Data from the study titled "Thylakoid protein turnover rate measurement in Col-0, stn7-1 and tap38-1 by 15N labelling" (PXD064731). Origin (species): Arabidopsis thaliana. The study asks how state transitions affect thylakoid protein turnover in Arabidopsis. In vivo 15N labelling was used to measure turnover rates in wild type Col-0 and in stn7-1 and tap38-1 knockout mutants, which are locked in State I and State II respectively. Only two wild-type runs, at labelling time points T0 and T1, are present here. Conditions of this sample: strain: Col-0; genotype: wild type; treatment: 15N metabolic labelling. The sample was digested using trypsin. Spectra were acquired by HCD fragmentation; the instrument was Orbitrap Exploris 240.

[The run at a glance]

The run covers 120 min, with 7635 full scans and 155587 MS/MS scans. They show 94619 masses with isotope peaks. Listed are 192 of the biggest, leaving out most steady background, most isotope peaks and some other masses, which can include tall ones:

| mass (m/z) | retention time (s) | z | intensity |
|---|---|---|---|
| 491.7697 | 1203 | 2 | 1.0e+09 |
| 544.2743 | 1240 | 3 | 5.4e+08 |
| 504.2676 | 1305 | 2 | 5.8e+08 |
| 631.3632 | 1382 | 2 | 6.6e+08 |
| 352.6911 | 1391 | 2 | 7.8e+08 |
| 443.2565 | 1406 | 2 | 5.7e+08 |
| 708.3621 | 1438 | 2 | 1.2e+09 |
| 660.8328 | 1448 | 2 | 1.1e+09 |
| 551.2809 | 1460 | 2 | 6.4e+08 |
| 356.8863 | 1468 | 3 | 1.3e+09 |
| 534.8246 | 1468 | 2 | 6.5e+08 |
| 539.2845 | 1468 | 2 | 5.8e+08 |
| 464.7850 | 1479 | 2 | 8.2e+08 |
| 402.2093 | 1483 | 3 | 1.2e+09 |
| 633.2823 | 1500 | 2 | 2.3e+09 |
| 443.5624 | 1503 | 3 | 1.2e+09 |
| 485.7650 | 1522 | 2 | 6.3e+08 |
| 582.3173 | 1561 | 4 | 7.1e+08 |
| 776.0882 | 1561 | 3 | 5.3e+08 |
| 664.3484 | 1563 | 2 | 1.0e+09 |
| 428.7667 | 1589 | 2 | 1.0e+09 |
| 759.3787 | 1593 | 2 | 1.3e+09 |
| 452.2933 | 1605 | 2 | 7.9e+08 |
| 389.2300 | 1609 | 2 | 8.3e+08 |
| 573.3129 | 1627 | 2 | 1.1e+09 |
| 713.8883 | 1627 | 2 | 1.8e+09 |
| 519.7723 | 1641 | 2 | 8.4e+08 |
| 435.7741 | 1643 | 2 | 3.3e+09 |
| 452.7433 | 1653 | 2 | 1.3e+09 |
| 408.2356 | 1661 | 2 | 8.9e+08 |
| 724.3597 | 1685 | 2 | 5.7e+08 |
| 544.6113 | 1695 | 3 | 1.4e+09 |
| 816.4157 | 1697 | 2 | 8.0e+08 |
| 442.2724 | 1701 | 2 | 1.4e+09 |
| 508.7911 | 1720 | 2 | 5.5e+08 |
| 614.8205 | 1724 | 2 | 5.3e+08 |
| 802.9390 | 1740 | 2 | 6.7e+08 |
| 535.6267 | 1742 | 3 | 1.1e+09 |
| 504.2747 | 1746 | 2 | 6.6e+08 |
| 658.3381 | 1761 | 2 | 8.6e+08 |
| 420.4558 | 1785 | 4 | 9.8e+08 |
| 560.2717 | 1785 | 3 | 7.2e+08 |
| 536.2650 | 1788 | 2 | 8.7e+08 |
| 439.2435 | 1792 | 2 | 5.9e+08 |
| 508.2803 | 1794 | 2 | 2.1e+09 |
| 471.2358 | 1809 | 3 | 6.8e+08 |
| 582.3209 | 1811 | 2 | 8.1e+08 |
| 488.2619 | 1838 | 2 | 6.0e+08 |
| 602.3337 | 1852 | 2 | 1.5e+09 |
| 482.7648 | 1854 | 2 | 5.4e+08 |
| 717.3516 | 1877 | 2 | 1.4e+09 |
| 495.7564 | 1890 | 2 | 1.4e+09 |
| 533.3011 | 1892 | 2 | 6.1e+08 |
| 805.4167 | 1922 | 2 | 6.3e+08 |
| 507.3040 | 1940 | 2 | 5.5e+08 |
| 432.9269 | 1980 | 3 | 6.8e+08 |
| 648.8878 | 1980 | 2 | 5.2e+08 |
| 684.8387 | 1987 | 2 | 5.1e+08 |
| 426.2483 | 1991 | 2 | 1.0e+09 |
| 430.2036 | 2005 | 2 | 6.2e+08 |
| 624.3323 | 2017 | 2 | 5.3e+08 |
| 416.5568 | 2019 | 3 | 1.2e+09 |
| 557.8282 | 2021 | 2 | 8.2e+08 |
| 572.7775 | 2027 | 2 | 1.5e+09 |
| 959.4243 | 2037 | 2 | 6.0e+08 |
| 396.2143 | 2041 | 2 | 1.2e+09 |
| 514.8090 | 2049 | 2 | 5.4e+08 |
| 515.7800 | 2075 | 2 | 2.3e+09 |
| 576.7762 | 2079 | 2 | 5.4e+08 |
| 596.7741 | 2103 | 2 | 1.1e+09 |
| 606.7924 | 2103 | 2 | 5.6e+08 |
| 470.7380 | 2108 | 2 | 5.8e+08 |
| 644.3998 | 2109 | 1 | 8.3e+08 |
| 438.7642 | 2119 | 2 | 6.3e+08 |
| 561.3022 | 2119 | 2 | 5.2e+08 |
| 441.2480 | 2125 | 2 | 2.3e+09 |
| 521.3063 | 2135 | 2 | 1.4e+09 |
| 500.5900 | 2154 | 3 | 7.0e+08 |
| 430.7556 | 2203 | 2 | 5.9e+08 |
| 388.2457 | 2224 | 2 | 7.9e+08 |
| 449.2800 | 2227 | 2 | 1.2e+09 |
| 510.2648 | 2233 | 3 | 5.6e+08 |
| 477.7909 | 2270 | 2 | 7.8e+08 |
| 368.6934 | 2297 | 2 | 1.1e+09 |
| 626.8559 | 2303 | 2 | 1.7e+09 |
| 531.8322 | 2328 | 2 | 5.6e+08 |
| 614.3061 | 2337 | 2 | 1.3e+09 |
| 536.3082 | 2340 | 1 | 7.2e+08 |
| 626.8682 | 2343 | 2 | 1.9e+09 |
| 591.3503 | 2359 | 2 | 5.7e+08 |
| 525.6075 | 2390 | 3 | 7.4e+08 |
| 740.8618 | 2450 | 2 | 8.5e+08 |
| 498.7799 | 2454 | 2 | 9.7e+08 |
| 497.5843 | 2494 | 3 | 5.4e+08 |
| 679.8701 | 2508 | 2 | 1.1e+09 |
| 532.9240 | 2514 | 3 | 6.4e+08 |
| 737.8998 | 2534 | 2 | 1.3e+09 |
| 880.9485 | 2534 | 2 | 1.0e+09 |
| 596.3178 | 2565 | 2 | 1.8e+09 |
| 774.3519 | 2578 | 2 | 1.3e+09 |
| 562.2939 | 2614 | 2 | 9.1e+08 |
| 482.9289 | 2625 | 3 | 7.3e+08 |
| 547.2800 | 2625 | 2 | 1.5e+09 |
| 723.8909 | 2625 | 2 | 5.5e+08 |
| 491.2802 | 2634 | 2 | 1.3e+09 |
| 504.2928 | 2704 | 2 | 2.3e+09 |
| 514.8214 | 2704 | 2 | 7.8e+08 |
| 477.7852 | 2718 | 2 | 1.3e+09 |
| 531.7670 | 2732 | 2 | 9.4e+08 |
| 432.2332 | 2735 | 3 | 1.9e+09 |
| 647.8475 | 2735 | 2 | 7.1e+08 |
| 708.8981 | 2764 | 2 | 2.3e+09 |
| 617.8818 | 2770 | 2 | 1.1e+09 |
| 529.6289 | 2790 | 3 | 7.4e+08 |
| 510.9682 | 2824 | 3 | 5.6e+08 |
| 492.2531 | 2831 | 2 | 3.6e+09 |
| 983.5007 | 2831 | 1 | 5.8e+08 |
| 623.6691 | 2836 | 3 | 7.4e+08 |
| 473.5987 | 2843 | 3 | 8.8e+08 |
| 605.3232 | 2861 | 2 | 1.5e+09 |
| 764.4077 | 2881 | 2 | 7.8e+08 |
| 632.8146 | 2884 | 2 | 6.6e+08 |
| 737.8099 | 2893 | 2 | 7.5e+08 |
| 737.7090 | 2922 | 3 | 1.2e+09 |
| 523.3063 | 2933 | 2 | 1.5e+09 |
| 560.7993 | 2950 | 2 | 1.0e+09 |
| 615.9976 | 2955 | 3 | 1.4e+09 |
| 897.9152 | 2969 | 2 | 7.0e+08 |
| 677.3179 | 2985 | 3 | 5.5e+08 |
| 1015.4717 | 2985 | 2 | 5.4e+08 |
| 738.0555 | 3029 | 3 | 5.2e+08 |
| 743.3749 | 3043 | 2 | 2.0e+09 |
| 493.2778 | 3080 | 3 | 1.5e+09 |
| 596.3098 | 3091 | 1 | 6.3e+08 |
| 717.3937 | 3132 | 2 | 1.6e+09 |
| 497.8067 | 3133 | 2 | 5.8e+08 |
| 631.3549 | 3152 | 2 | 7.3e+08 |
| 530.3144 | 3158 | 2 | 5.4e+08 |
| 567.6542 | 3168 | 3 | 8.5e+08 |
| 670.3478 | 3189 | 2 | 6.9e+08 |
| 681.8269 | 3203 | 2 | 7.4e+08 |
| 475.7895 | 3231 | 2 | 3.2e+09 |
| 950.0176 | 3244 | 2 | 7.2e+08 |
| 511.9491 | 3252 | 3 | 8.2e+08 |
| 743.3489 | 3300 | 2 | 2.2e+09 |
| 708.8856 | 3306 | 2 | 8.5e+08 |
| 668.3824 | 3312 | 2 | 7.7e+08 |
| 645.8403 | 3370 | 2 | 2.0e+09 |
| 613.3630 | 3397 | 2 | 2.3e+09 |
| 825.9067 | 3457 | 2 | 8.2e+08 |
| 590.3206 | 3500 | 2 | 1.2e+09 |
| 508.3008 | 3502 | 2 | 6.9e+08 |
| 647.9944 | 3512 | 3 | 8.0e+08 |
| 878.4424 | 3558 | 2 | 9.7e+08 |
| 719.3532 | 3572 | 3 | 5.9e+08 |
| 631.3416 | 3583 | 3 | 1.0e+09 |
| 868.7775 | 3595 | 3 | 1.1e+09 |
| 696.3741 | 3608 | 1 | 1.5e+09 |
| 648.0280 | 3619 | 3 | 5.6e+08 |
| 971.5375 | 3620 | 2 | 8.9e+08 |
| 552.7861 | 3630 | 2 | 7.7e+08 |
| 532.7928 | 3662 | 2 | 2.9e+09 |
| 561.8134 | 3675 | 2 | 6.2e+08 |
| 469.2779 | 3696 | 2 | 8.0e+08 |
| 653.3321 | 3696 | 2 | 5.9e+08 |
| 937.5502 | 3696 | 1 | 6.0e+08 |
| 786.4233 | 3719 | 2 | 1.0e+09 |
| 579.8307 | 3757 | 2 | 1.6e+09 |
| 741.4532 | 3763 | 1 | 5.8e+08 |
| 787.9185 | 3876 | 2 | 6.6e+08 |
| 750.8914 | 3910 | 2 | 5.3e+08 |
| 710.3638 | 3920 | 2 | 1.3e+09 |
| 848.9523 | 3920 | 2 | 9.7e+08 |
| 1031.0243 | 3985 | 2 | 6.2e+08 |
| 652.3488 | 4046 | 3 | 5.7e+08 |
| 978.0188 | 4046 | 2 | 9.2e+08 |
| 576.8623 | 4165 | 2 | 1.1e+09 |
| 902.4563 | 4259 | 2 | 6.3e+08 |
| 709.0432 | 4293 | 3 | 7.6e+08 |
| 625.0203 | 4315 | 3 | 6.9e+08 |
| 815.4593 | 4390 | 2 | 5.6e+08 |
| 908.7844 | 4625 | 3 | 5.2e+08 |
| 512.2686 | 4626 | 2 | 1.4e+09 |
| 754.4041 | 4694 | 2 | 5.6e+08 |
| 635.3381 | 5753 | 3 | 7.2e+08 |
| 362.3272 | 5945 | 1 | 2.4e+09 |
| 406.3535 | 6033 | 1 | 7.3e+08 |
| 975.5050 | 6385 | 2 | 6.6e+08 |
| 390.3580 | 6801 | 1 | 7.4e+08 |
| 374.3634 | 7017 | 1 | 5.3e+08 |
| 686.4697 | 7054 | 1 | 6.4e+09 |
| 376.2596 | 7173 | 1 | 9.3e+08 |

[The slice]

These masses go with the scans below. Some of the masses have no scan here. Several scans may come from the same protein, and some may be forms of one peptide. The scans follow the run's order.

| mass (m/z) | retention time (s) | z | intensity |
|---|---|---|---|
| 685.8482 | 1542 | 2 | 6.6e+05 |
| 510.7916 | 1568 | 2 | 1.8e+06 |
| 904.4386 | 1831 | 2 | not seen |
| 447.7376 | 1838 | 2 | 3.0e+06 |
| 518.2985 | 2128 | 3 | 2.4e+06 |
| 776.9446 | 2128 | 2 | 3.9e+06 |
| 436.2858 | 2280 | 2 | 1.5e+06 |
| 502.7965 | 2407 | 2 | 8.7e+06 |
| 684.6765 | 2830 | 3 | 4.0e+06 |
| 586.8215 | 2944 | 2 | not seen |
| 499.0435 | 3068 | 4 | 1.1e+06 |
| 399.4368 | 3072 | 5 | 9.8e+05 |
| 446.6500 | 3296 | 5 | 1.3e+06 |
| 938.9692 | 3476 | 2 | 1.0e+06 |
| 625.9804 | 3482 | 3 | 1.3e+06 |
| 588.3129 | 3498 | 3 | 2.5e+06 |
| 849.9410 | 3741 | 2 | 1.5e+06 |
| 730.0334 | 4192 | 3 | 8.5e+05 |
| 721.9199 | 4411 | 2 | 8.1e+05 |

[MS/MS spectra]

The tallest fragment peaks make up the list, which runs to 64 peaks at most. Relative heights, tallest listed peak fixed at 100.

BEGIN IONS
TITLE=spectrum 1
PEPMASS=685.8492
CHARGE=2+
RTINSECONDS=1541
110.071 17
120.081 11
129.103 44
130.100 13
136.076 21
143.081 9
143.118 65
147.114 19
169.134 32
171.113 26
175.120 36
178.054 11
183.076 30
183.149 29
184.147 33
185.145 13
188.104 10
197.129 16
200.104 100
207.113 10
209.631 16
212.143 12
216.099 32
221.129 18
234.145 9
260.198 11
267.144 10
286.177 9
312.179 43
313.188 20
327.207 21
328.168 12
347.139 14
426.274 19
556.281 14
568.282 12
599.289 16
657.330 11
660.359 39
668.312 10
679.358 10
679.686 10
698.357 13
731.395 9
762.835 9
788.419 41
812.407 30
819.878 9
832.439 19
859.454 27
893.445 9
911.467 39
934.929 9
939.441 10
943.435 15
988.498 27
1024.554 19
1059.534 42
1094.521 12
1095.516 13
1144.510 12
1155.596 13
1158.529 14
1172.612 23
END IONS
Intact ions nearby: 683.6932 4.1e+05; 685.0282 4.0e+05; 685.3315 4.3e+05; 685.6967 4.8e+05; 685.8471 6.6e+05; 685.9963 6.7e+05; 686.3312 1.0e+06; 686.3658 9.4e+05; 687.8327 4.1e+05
Call: NTMLVNVTADHR (confidence 0.99)
Protein: Dihydrolipoyllysine-residue acetyltransferase component 4 of pyruvate dehydrogenase complex, chloroplastic (LTA2, Q9SQI8)
Assignments:
110.071  H immonium
175.120  y1
188.104  a2
216.099  b2
312.179  y2
313.188  internal VNV
347.139  b3
426.274  internal LVNV
599.289  y5
698.357  y6
812.407  y7
911.467  y8
1024.554  y9
1155.596  y10

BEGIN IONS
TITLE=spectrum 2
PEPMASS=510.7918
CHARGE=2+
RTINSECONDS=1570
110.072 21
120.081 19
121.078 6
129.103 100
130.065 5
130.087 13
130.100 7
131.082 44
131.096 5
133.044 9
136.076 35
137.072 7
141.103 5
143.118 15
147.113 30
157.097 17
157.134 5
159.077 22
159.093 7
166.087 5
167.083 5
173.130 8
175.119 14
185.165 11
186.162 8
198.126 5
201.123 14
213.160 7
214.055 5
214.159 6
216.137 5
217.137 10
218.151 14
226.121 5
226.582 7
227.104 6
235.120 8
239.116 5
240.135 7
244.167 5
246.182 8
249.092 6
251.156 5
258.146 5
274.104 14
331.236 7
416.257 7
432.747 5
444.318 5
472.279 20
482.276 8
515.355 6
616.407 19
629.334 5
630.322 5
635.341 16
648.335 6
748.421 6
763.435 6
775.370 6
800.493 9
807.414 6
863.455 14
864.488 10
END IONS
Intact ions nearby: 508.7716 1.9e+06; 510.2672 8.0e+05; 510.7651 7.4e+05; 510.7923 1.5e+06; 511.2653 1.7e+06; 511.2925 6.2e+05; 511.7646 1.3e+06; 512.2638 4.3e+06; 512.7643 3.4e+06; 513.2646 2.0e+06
Call: GVTM[Oxidation]TALLAK (confidence 0.99)
Protein: Dihydrolipoyllysine-residue acetyltransferase component 4 of pyruvate dehydrogenase complex, chloroplastic (LTA2, Q9SQI8) (or a close relative)
Assignments:
129.103  a2
130.087  y1-NH3
147.113  y1
157.097  b2
201.123  y2-NH3
218.151  y2
240.135  b3-H2O
258.146  b3
331.236  y3
432.747  y8²⁺
444.318  y4
482.276  y9²⁺
515.355  y5
616.407  y6
763.435  y7
800.493  y8-CH4SO
864.488  y8

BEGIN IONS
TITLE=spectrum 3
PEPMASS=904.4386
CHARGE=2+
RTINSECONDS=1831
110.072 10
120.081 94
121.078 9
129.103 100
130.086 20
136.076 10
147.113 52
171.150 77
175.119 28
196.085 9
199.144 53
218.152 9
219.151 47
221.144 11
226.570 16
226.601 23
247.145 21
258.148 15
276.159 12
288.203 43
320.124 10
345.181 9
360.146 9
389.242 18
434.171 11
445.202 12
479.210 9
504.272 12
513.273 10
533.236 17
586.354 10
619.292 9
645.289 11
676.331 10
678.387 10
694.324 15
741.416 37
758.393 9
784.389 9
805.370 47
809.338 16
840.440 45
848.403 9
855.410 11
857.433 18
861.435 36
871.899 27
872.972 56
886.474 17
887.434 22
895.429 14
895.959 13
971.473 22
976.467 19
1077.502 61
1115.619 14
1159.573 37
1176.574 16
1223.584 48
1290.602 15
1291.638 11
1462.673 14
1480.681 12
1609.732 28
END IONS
Call: VVFGDNVTDGGKDDLEK (confidence 0.99)
Protein: ATP-dependent zinc metalloprotease FTSH 12, chloroplastic (FTSH12, Q9SAJ3)
Assignments:
120.081  F immonium
129.103  y1-H2O
130.086  y1-NH3
147.113  y1
171.150  a2
199.144  b2
219.151  internal VF-CO
247.145  internal VF
258.148  y2-H2O
276.159  y2
320.124  internal FGD
389.242  y3
434.171  internal FGDN
504.272  y4
619.292  y5
694.324  y13-H2O²⁺
805.370  y15²⁺
861.435  y8
895.429  prec-H2O²⁺
976.467  y9
1077.502  y10
1176.574  y11
1290.602  y12
1462.673  y14
1609.732  y15

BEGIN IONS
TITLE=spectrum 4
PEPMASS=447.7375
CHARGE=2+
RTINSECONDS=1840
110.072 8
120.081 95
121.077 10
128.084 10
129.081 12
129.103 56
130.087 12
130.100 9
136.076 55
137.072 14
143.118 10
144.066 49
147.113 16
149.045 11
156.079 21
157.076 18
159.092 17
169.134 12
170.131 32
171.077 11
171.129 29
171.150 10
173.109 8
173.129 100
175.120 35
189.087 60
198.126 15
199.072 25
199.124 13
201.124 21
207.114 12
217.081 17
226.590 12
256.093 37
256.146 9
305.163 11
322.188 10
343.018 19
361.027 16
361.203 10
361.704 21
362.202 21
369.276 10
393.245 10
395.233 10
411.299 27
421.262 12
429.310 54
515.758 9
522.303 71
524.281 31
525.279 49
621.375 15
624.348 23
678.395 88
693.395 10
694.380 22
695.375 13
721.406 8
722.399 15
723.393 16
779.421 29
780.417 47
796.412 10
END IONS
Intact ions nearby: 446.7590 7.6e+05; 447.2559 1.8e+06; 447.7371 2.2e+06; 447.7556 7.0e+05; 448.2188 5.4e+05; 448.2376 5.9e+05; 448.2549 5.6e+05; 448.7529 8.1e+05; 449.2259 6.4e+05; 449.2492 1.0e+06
Call: DTGVTVFR (confidence 0.99)
Protein: Galactolipid galactosyltransferase SFR2, chloroplastic (SFR2, Q93Y07)
Assignments:
120.081  F immonium
175.120  y1
189.087  a2
199.072  b2-H2O
217.081  b2
256.093  b3-H2O
305.163  y2-NH3
322.188  y2
421.262  y3
522.303  y4
621.375  y5
678.395  y6

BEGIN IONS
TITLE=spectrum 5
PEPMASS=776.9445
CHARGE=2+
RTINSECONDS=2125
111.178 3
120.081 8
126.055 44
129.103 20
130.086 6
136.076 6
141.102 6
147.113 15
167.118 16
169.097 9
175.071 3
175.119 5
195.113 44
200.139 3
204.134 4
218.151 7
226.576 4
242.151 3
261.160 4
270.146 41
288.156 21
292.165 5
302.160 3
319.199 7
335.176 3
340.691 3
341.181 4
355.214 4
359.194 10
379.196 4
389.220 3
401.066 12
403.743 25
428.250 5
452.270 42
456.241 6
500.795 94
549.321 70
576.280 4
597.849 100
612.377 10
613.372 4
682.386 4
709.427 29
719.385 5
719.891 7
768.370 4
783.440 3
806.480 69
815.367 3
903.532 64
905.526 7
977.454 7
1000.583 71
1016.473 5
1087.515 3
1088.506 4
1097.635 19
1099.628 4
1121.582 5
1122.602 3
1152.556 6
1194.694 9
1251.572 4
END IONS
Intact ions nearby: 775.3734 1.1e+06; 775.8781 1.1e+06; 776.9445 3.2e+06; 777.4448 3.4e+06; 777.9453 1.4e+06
Call: SSIAPPPPPPPPVTAK (confidence 0.99)
Protein: Dihydrolipoyllysine-residue acetyltransferase component 4 of pyruvate dehydrogenase complex, chloroplastic (LTA2, Q9SQI8)
Assignments:
129.103  y1-H2O
130.086  y1-NH3
141.102  internal AP-CO
147.113  y1
167.118  internal PP-CO
169.097  internal AP
175.071  b2
195.113  internal PP
200.139  y2-H2O
218.151  y2
270.146  b3-H2O
288.156  b3
292.165  internal PPP
319.199  y3
341.181  b4-H2O
359.194  b4
389.220  internal PPPP
403.743  y8²⁺
428.250  a5
452.270  y9²⁺
456.241  b5
500.795  y10²⁺
549.321  y11²⁺
597.849  y12²⁺
612.377  y6
709.427  y7
806.480  y8
903.532  y9
1000.583  y10
1097.635  y11
1194.694  y12

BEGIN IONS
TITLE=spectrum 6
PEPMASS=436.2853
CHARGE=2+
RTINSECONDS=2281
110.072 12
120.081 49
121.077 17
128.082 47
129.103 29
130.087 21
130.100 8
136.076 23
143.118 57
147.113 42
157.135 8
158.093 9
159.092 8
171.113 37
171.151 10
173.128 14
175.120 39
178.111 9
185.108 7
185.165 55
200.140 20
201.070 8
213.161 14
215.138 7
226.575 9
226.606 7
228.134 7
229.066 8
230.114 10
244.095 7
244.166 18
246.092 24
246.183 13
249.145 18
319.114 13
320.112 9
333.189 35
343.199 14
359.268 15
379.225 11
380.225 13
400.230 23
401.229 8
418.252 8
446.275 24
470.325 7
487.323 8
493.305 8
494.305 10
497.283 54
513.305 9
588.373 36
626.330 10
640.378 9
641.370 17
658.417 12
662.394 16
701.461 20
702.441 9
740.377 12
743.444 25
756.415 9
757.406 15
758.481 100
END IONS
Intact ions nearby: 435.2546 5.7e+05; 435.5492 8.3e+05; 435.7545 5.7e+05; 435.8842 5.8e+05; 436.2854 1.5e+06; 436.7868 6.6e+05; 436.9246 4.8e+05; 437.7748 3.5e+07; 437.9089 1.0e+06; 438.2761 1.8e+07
Call: LGLTQLVK (confidence 0.99)
Protein: ATP-dependent zinc metalloprotease FTSH 12, chloroplastic (FTSH12, Q9SAJ3)
Assignments:
129.103  y1-H2O
130.087  y1-NH3
143.118  a2
147.113  y1
171.113  b2
244.166  y4²⁺
246.183  y2
343.199  internal LTQ
359.268  y3
487.323  y4
513.305  b5
588.373  y5
701.461  y6
758.481  y7

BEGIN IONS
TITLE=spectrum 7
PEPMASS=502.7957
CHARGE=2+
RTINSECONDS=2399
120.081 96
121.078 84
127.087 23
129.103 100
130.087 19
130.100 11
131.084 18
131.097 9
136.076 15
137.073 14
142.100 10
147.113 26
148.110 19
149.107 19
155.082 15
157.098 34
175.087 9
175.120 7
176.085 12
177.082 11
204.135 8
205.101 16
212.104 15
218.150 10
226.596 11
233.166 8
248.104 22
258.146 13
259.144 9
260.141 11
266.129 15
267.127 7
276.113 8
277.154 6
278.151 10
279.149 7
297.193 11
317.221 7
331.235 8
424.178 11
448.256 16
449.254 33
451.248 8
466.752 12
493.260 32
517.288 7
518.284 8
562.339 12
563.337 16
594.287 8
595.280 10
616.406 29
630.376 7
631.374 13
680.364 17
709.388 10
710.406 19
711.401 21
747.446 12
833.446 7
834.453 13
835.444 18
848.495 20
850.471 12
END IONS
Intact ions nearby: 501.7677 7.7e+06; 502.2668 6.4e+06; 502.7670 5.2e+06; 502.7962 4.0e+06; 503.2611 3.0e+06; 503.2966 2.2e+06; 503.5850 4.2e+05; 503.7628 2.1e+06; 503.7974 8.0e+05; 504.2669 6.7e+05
Against scan 2, this peptide measures about 15.99 Da lighter. Shared peaks include scan 2's b2, b3, y1, y2, y3 and y6. Shifted by that mass: scan 2's y7 to 747.446, y8 to 848.495.
Call: GVTMTALLAK (confidence 0.99)
Protein: Dihydrolipoyllysine-residue acetyltransferase component 4 of pyruvate dehydrogenase complex, chloroplastic (LTA2, Q9SQI8) (or a close relative)
Assignments:
129.103  a2
130.087  y1-NH3
147.113  y1
157.098  b2
218.150  y2
258.146  b3
331.235  y3
616.406  y6
747.446  y7
848.495  y8
Looks chimeric with: GPGLFTDIGK (2+), giving b2 155.082, y2 204.135, b3 212.104, y3 317.221, y6 680.364, y8 850.471

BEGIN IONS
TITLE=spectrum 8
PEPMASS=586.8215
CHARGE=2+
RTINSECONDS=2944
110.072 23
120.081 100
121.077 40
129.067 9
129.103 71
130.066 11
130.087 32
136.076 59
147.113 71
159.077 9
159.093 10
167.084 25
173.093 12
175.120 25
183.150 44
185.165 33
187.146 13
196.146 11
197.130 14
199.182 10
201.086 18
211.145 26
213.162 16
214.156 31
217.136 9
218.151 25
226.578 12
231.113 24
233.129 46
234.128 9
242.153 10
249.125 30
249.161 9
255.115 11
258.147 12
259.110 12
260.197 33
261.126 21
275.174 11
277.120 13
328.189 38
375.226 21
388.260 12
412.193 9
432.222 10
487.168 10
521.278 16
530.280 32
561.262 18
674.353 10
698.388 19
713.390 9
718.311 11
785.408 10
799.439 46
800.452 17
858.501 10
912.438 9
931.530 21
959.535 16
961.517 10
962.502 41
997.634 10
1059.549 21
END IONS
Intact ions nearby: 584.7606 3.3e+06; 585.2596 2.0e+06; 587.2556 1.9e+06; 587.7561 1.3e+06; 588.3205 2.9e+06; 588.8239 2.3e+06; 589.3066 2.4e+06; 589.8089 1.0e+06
Call: LPYTYFLQK (confidence 0.99)
Protein: ATP-dependent zinc metalloprotease FTSH 12, chloroplastic (FTSH12, Q9SAJ3)
Assignments:
120.081  F immonium
129.103  y1-H2O
130.087  y1-NH3
136.076  Y immonium
147.113  y1
183.150  a2
211.145  b2
258.147  y2-NH3
275.174  y2
388.260  y3
521.278  y8-H2O²⁺
530.280  y8²⁺
698.388  y5
799.439  y6
962.502  y7
1059.549  y8

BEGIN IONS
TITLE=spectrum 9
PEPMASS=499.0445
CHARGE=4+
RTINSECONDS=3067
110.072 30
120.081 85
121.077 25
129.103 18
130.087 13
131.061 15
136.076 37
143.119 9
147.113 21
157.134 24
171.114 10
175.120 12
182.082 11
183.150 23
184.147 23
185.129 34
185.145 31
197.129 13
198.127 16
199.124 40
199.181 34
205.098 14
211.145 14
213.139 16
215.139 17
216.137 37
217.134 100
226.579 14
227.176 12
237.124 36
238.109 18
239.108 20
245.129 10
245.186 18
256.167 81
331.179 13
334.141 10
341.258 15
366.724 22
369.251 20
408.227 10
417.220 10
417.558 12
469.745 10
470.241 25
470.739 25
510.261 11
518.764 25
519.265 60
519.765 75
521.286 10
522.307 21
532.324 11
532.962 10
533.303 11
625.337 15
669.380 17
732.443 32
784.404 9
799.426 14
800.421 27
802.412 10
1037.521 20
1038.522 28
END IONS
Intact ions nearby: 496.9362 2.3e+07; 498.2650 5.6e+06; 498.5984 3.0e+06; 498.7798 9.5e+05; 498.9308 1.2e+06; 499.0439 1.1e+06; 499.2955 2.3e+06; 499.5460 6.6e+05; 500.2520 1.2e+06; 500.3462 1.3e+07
Call: LLAVHEAGHIVLAHLFPR (confidence 0.90)
Protein: ATP-dependent zinc metalloprotease FTSH 12, chloroplastic (FTSH12, Q9SAJ3)
Assignments:
110.072  H immonium
120.081  F immonium
175.120  y1
199.181  a2
227.176  b2
521.286  b10²⁺
532.324  y4
532.962  y14³⁺
669.380  y5

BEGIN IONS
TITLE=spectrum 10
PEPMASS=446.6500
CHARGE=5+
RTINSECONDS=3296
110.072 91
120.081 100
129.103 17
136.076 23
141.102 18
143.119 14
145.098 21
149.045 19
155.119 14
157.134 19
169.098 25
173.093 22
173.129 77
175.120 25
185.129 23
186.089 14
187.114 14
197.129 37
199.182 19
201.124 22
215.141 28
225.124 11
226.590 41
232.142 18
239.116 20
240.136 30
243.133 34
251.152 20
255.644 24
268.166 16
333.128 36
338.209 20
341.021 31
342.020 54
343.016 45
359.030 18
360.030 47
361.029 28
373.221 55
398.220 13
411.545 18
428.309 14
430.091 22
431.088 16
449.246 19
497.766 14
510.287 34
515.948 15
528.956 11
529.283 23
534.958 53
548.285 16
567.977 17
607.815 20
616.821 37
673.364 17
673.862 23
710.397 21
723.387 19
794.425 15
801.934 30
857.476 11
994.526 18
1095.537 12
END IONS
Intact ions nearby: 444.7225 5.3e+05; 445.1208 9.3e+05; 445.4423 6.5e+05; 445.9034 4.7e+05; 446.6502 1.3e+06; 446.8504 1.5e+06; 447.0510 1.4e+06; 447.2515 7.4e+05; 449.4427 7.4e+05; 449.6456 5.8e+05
Call: ELIATVGSILHTHFSIHPTR (confidence 0.99)
Protein: LS1-like protein (T18N14.40, Q9SCU2)
Assignments:
110.072  H immonium
120.081  F immonium
145.098  internal AT-CO
157.134  internal IA-CO
173.093  internal AT
173.129  internal TV-CO
175.120  y1
185.129  internal IA
187.114  y3²⁺
201.124  internal TV
215.141  a2
225.124  b2-H2O
239.116  internal HT
243.133  b2
251.152  internal LH
255.644  y4²⁺
338.209  b3-H2O
373.221  y3
411.545  y10³⁺
449.246  y11³⁺
497.766  y8²⁺
510.287  y4
515.948  y13³⁺
534.958  y14³⁺
548.285  y9²⁺
567.977  y15³⁺
607.815  y10-H2O²⁺
616.821  y10²⁺
673.364  y11²⁺
673.862  y11²⁺ iso1
710.397  y6
801.934  y14²⁺
857.476  y7
994.526  y8

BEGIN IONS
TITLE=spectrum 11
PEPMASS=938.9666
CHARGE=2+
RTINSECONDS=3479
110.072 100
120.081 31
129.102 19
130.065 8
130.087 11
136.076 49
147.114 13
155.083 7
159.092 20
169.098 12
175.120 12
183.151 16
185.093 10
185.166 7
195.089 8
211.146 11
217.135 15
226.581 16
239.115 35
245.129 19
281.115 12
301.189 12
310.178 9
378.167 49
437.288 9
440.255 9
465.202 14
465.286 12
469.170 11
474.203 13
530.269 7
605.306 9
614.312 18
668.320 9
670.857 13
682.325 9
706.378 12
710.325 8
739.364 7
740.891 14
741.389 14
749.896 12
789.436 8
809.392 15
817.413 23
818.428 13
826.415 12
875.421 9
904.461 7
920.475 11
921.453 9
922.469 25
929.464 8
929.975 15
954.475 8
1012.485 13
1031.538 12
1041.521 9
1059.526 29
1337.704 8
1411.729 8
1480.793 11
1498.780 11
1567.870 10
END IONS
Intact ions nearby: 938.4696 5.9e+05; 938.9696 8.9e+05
Call: HTDDAGLVLHPALASPFD at M+1 (confidence 0.99)
Protein: Galactolipid galactosyltransferase SFR2, chloroplastic (SFR2, Q93Y07)
Assignments:
110.072  H immonium
120.081  F immonium
169.098  internal PA
185.093  internal SP
217.135  internal PF-CO
239.115  b2
245.129  internal PF
281.115  y2
378.167  y3
440.255  internal PALAS
465.202  y4
469.170  b4
530.269  b10²⁺
605.306  b12-H2O²⁺
614.312  b12²⁺
670.857  b13²⁺
682.325  a7
706.378  b14²⁺
710.325  b7
740.891  b15-H2O²⁺
741.389  b15-H2O²⁺ iso1
749.896  b15²⁺
809.392  b8
817.413  y8
904.461  b9-H2O
922.469  b9
929.464  prec-H2O²⁺
929.975  prec-NH3²⁺
954.475  y9
1031.538  a10
1041.521  b10-H2O
1059.526  b10
1411.729  b14
1498.780  b15

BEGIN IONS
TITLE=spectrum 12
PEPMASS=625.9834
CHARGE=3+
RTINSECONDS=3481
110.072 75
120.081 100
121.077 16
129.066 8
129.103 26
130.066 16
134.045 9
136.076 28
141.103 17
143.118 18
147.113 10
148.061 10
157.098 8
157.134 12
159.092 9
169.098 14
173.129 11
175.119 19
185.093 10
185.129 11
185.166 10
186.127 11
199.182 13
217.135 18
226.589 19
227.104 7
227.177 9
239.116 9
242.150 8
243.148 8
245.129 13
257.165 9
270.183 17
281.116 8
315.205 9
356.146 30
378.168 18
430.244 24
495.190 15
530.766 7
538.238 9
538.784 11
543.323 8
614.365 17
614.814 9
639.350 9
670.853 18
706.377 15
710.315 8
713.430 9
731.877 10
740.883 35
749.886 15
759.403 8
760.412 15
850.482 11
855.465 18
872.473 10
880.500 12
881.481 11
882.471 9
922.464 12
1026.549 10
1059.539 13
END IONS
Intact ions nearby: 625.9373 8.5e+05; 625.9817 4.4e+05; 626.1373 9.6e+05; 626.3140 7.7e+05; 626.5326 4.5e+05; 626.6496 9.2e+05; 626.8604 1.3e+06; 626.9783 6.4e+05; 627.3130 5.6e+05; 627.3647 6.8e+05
Call: HTDDAGLVLHPALASPFD (confidence 0.99)
Protein: Galactolipid galactosyltransferase SFR2, chloroplastic (SFR2, Q93Y07)
Assignments:
110.072  H immonium
120.081  F immonium
134.045  y1
239.116  b2
242.150  internal AGL
270.183  internal GLV
281.116  y2
378.168  y3
670.853  b13²⁺
706.377  b14²⁺
710.315  b7
740.883  b15-H2O²⁺
749.886  b15²⁺
922.464  b9
1059.539  b10

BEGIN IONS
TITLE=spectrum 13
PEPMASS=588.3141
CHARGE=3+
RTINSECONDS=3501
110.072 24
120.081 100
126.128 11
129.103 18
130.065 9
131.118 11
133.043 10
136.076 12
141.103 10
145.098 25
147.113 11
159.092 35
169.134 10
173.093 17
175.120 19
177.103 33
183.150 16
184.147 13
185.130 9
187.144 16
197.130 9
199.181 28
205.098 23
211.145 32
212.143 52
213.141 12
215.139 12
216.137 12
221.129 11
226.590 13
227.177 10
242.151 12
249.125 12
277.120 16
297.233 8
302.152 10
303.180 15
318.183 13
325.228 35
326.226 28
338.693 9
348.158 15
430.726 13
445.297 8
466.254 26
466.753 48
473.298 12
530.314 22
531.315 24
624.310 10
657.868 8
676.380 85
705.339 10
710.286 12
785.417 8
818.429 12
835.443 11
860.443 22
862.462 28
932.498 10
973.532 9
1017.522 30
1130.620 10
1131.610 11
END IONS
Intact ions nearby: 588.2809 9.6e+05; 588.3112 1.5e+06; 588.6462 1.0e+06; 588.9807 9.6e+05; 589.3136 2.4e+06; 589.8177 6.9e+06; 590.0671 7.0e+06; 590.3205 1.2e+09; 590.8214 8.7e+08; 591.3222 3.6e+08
Call: ATFEALIAQLDGEKEK (confidence 0.90)
Protein: ATP-dependent zinc metalloprotease FTSH 12, chloroplastic (FTSH12, Q9SAJ3)
Assignments:
120.081  F immonium
129.103  y1-H2O
145.098  a2
147.113  y1
173.093  b2
302.152  b3-H2O
657.868  y12²⁺
705.339  y6
818.429  y7
1017.522  y9
1130.620  y10

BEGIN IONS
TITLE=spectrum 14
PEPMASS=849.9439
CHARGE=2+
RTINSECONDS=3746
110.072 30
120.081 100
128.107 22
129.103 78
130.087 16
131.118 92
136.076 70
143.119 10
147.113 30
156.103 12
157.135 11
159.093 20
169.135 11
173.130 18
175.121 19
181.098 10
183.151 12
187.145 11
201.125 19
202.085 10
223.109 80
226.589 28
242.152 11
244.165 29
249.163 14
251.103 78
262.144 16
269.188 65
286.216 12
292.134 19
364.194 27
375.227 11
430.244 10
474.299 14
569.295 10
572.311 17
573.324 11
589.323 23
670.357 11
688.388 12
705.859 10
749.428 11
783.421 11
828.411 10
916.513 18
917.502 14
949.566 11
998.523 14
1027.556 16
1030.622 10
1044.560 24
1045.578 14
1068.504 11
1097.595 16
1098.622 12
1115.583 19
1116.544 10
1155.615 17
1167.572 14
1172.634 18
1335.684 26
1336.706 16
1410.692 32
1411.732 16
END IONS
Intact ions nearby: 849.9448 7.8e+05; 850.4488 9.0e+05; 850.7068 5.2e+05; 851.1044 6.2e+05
Call: SYIYQQDIVDVLDK (confidence 0.99)
Protein: ATP-dependent zinc metalloprotease FTSH 12, chloroplastic (FTSH12, Q9SAJ3)
Assignments:
129.103  y1-H2O
130.087  y1-NH3
136.076  Y immonium
147.113  y1
223.109  a2
251.103  b2
262.144  y2
364.194  b3
375.227  y3
474.299  y4
589.323  y5
688.388  y6
916.513  y8
1027.556  y9-NH3
1044.560  y9
1155.615  y10-NH3
1172.634  y10
1335.684  y11

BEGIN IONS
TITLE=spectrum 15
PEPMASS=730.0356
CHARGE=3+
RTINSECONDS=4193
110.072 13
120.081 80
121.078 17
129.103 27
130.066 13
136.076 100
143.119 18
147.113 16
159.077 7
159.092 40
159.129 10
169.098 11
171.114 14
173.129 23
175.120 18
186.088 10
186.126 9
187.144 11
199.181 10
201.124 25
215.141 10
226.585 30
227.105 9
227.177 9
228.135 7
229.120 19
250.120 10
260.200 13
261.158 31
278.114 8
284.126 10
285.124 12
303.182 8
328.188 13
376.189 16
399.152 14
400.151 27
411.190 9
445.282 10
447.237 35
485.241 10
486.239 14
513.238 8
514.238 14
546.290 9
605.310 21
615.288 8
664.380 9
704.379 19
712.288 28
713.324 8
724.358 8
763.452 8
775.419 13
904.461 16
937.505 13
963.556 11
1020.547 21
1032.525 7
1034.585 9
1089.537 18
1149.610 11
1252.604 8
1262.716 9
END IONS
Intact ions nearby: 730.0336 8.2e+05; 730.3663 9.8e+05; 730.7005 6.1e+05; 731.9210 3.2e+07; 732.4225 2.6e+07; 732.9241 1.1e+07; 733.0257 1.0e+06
Call: LDFIGINYYGQEAVC[Carbamidomethyl]GAGLK (confidence 0.99)
Protein: Galactolipid galactosyltransferase SFR2, chloroplastic (SFR2, Q93Y07)
Assignments:
120.081  F immonium
129.103  y1-H2O
136.076  Y immonium
147.113  y1
186.088  internal GAG
201.124  a2
229.120  b2
260.200  y2
376.189  b3
445.282  y5
546.290  b5
605.310  y6
704.379  y7
724.358  prec-NH3³⁺
775.419  y8
904.461  y9
1032.525  y10
1089.537  y11
1252.604  y12

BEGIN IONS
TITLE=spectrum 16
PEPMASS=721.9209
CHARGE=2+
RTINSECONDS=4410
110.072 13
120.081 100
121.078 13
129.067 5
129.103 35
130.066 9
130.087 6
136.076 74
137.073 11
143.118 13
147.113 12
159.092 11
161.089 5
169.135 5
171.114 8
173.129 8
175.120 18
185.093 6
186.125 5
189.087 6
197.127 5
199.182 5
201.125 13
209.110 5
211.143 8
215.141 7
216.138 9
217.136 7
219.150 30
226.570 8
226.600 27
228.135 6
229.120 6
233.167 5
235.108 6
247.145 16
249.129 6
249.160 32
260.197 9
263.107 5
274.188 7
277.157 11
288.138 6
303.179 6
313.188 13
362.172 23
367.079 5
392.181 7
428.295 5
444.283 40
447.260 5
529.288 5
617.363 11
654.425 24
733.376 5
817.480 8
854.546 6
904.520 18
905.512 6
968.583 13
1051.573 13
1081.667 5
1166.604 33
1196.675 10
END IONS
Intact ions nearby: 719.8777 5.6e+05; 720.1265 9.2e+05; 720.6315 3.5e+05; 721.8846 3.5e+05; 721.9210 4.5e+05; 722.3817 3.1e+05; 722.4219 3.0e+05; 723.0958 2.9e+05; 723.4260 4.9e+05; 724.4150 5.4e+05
Call: VFDINSLPLPSKL (confidence 0.99)
Protein: LS1-like protein (T18N14.40, Q9SCU2)
Assignments:
120.081  F immonium
219.150  a2
247.145  b2
260.197  y2
313.188  internal PSK
362.172  b3
444.283  y4
654.425  y6
854.546  y8
968.583  y9
1081.667  y10
1166.604  b11-NH3

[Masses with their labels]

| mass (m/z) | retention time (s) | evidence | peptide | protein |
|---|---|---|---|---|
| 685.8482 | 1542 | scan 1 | NTMLVNVTADHR | LTA2 |
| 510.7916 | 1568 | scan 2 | GVTM[Oxidation]TALLAK | LTA2 (or a close relative) |
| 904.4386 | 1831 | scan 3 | VVFGDNVTDGGKDDLEK | FTSH12 |
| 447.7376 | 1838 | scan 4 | DTGVTVFR | SFR2 |
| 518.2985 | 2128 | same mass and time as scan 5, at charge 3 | SSIAPPPPPPPPVTAK | LTA2 |
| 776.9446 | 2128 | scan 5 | SSIAPPPPPPPPVTAK | LTA2 |
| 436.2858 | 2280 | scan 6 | LGLTQLVK | FTSH12 |
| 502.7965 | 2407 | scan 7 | GVTMTALLAK | LTA2 (or a close relative) |
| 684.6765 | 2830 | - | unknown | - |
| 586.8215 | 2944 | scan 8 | LPYTYFLQK | FTSH12 |
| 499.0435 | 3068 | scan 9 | LLAVHEAGHIVLAHLFPR | FTSH12 |
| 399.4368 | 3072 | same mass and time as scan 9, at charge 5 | LLAVHEAGHIVLAHLFPR | FTSH12 |
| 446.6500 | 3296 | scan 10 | ELIATVGSILHTHFSIHPTR | T18N14.40 |
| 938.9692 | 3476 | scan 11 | HTDDAGLVLHPALASPFD at M+1 | SFR2 |
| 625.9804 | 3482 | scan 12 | HTDDAGLVLHPALASPFD | SFR2 |
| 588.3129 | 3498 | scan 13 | ATFEALIAQLDGEKEK | FTSH12 |
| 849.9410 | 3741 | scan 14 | SYIYQQDIVDVLDK | FTSH12 |
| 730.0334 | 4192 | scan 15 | LDFIGINYYGQEAVC[Carbamidomethyl]GAGLK | SFR2 |
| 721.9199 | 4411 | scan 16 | VFDINSLPLPSKL | T18N14.40 |

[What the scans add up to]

- Scans 1, 2, 5 and 7: 3 peptides of Dihydrolipoyllysine-residue acetyltransferase component 4 of pyruvate dehydrogenase complex, chloroplastic (LTA2, Q9SQI8). These scans cover residues 231-246, 306-315 and 443-454 of its 480 residues. 1 of the peptides could also come from a close relative.
- Scans 3, 6, 8, 9, 13 and 14: 6 peptides of ATP-dependent zinc metalloprotease FTSH 12, chloroplastic (FTSH12, Q9SAJ3). These scans cover residues 360-368, 609-624, 723-736, 765-782, 836-852 and 869-876 of its 1008 residues.
- Scans 4, 11, 12 and 15: 3 peptides of Galactolipid galactosyltransferase SFR2, chloroplastic (SFR2, Q93Y07). These scans cover residues 166-173, 369-388 and 605-622 of its 622 residues.
- Scans 10 and 16: 2 peptides of LS1-like protein (T18N14.40, Q9SCU2). These scans cover residues 98-117 and 122-134 of its 134 residues.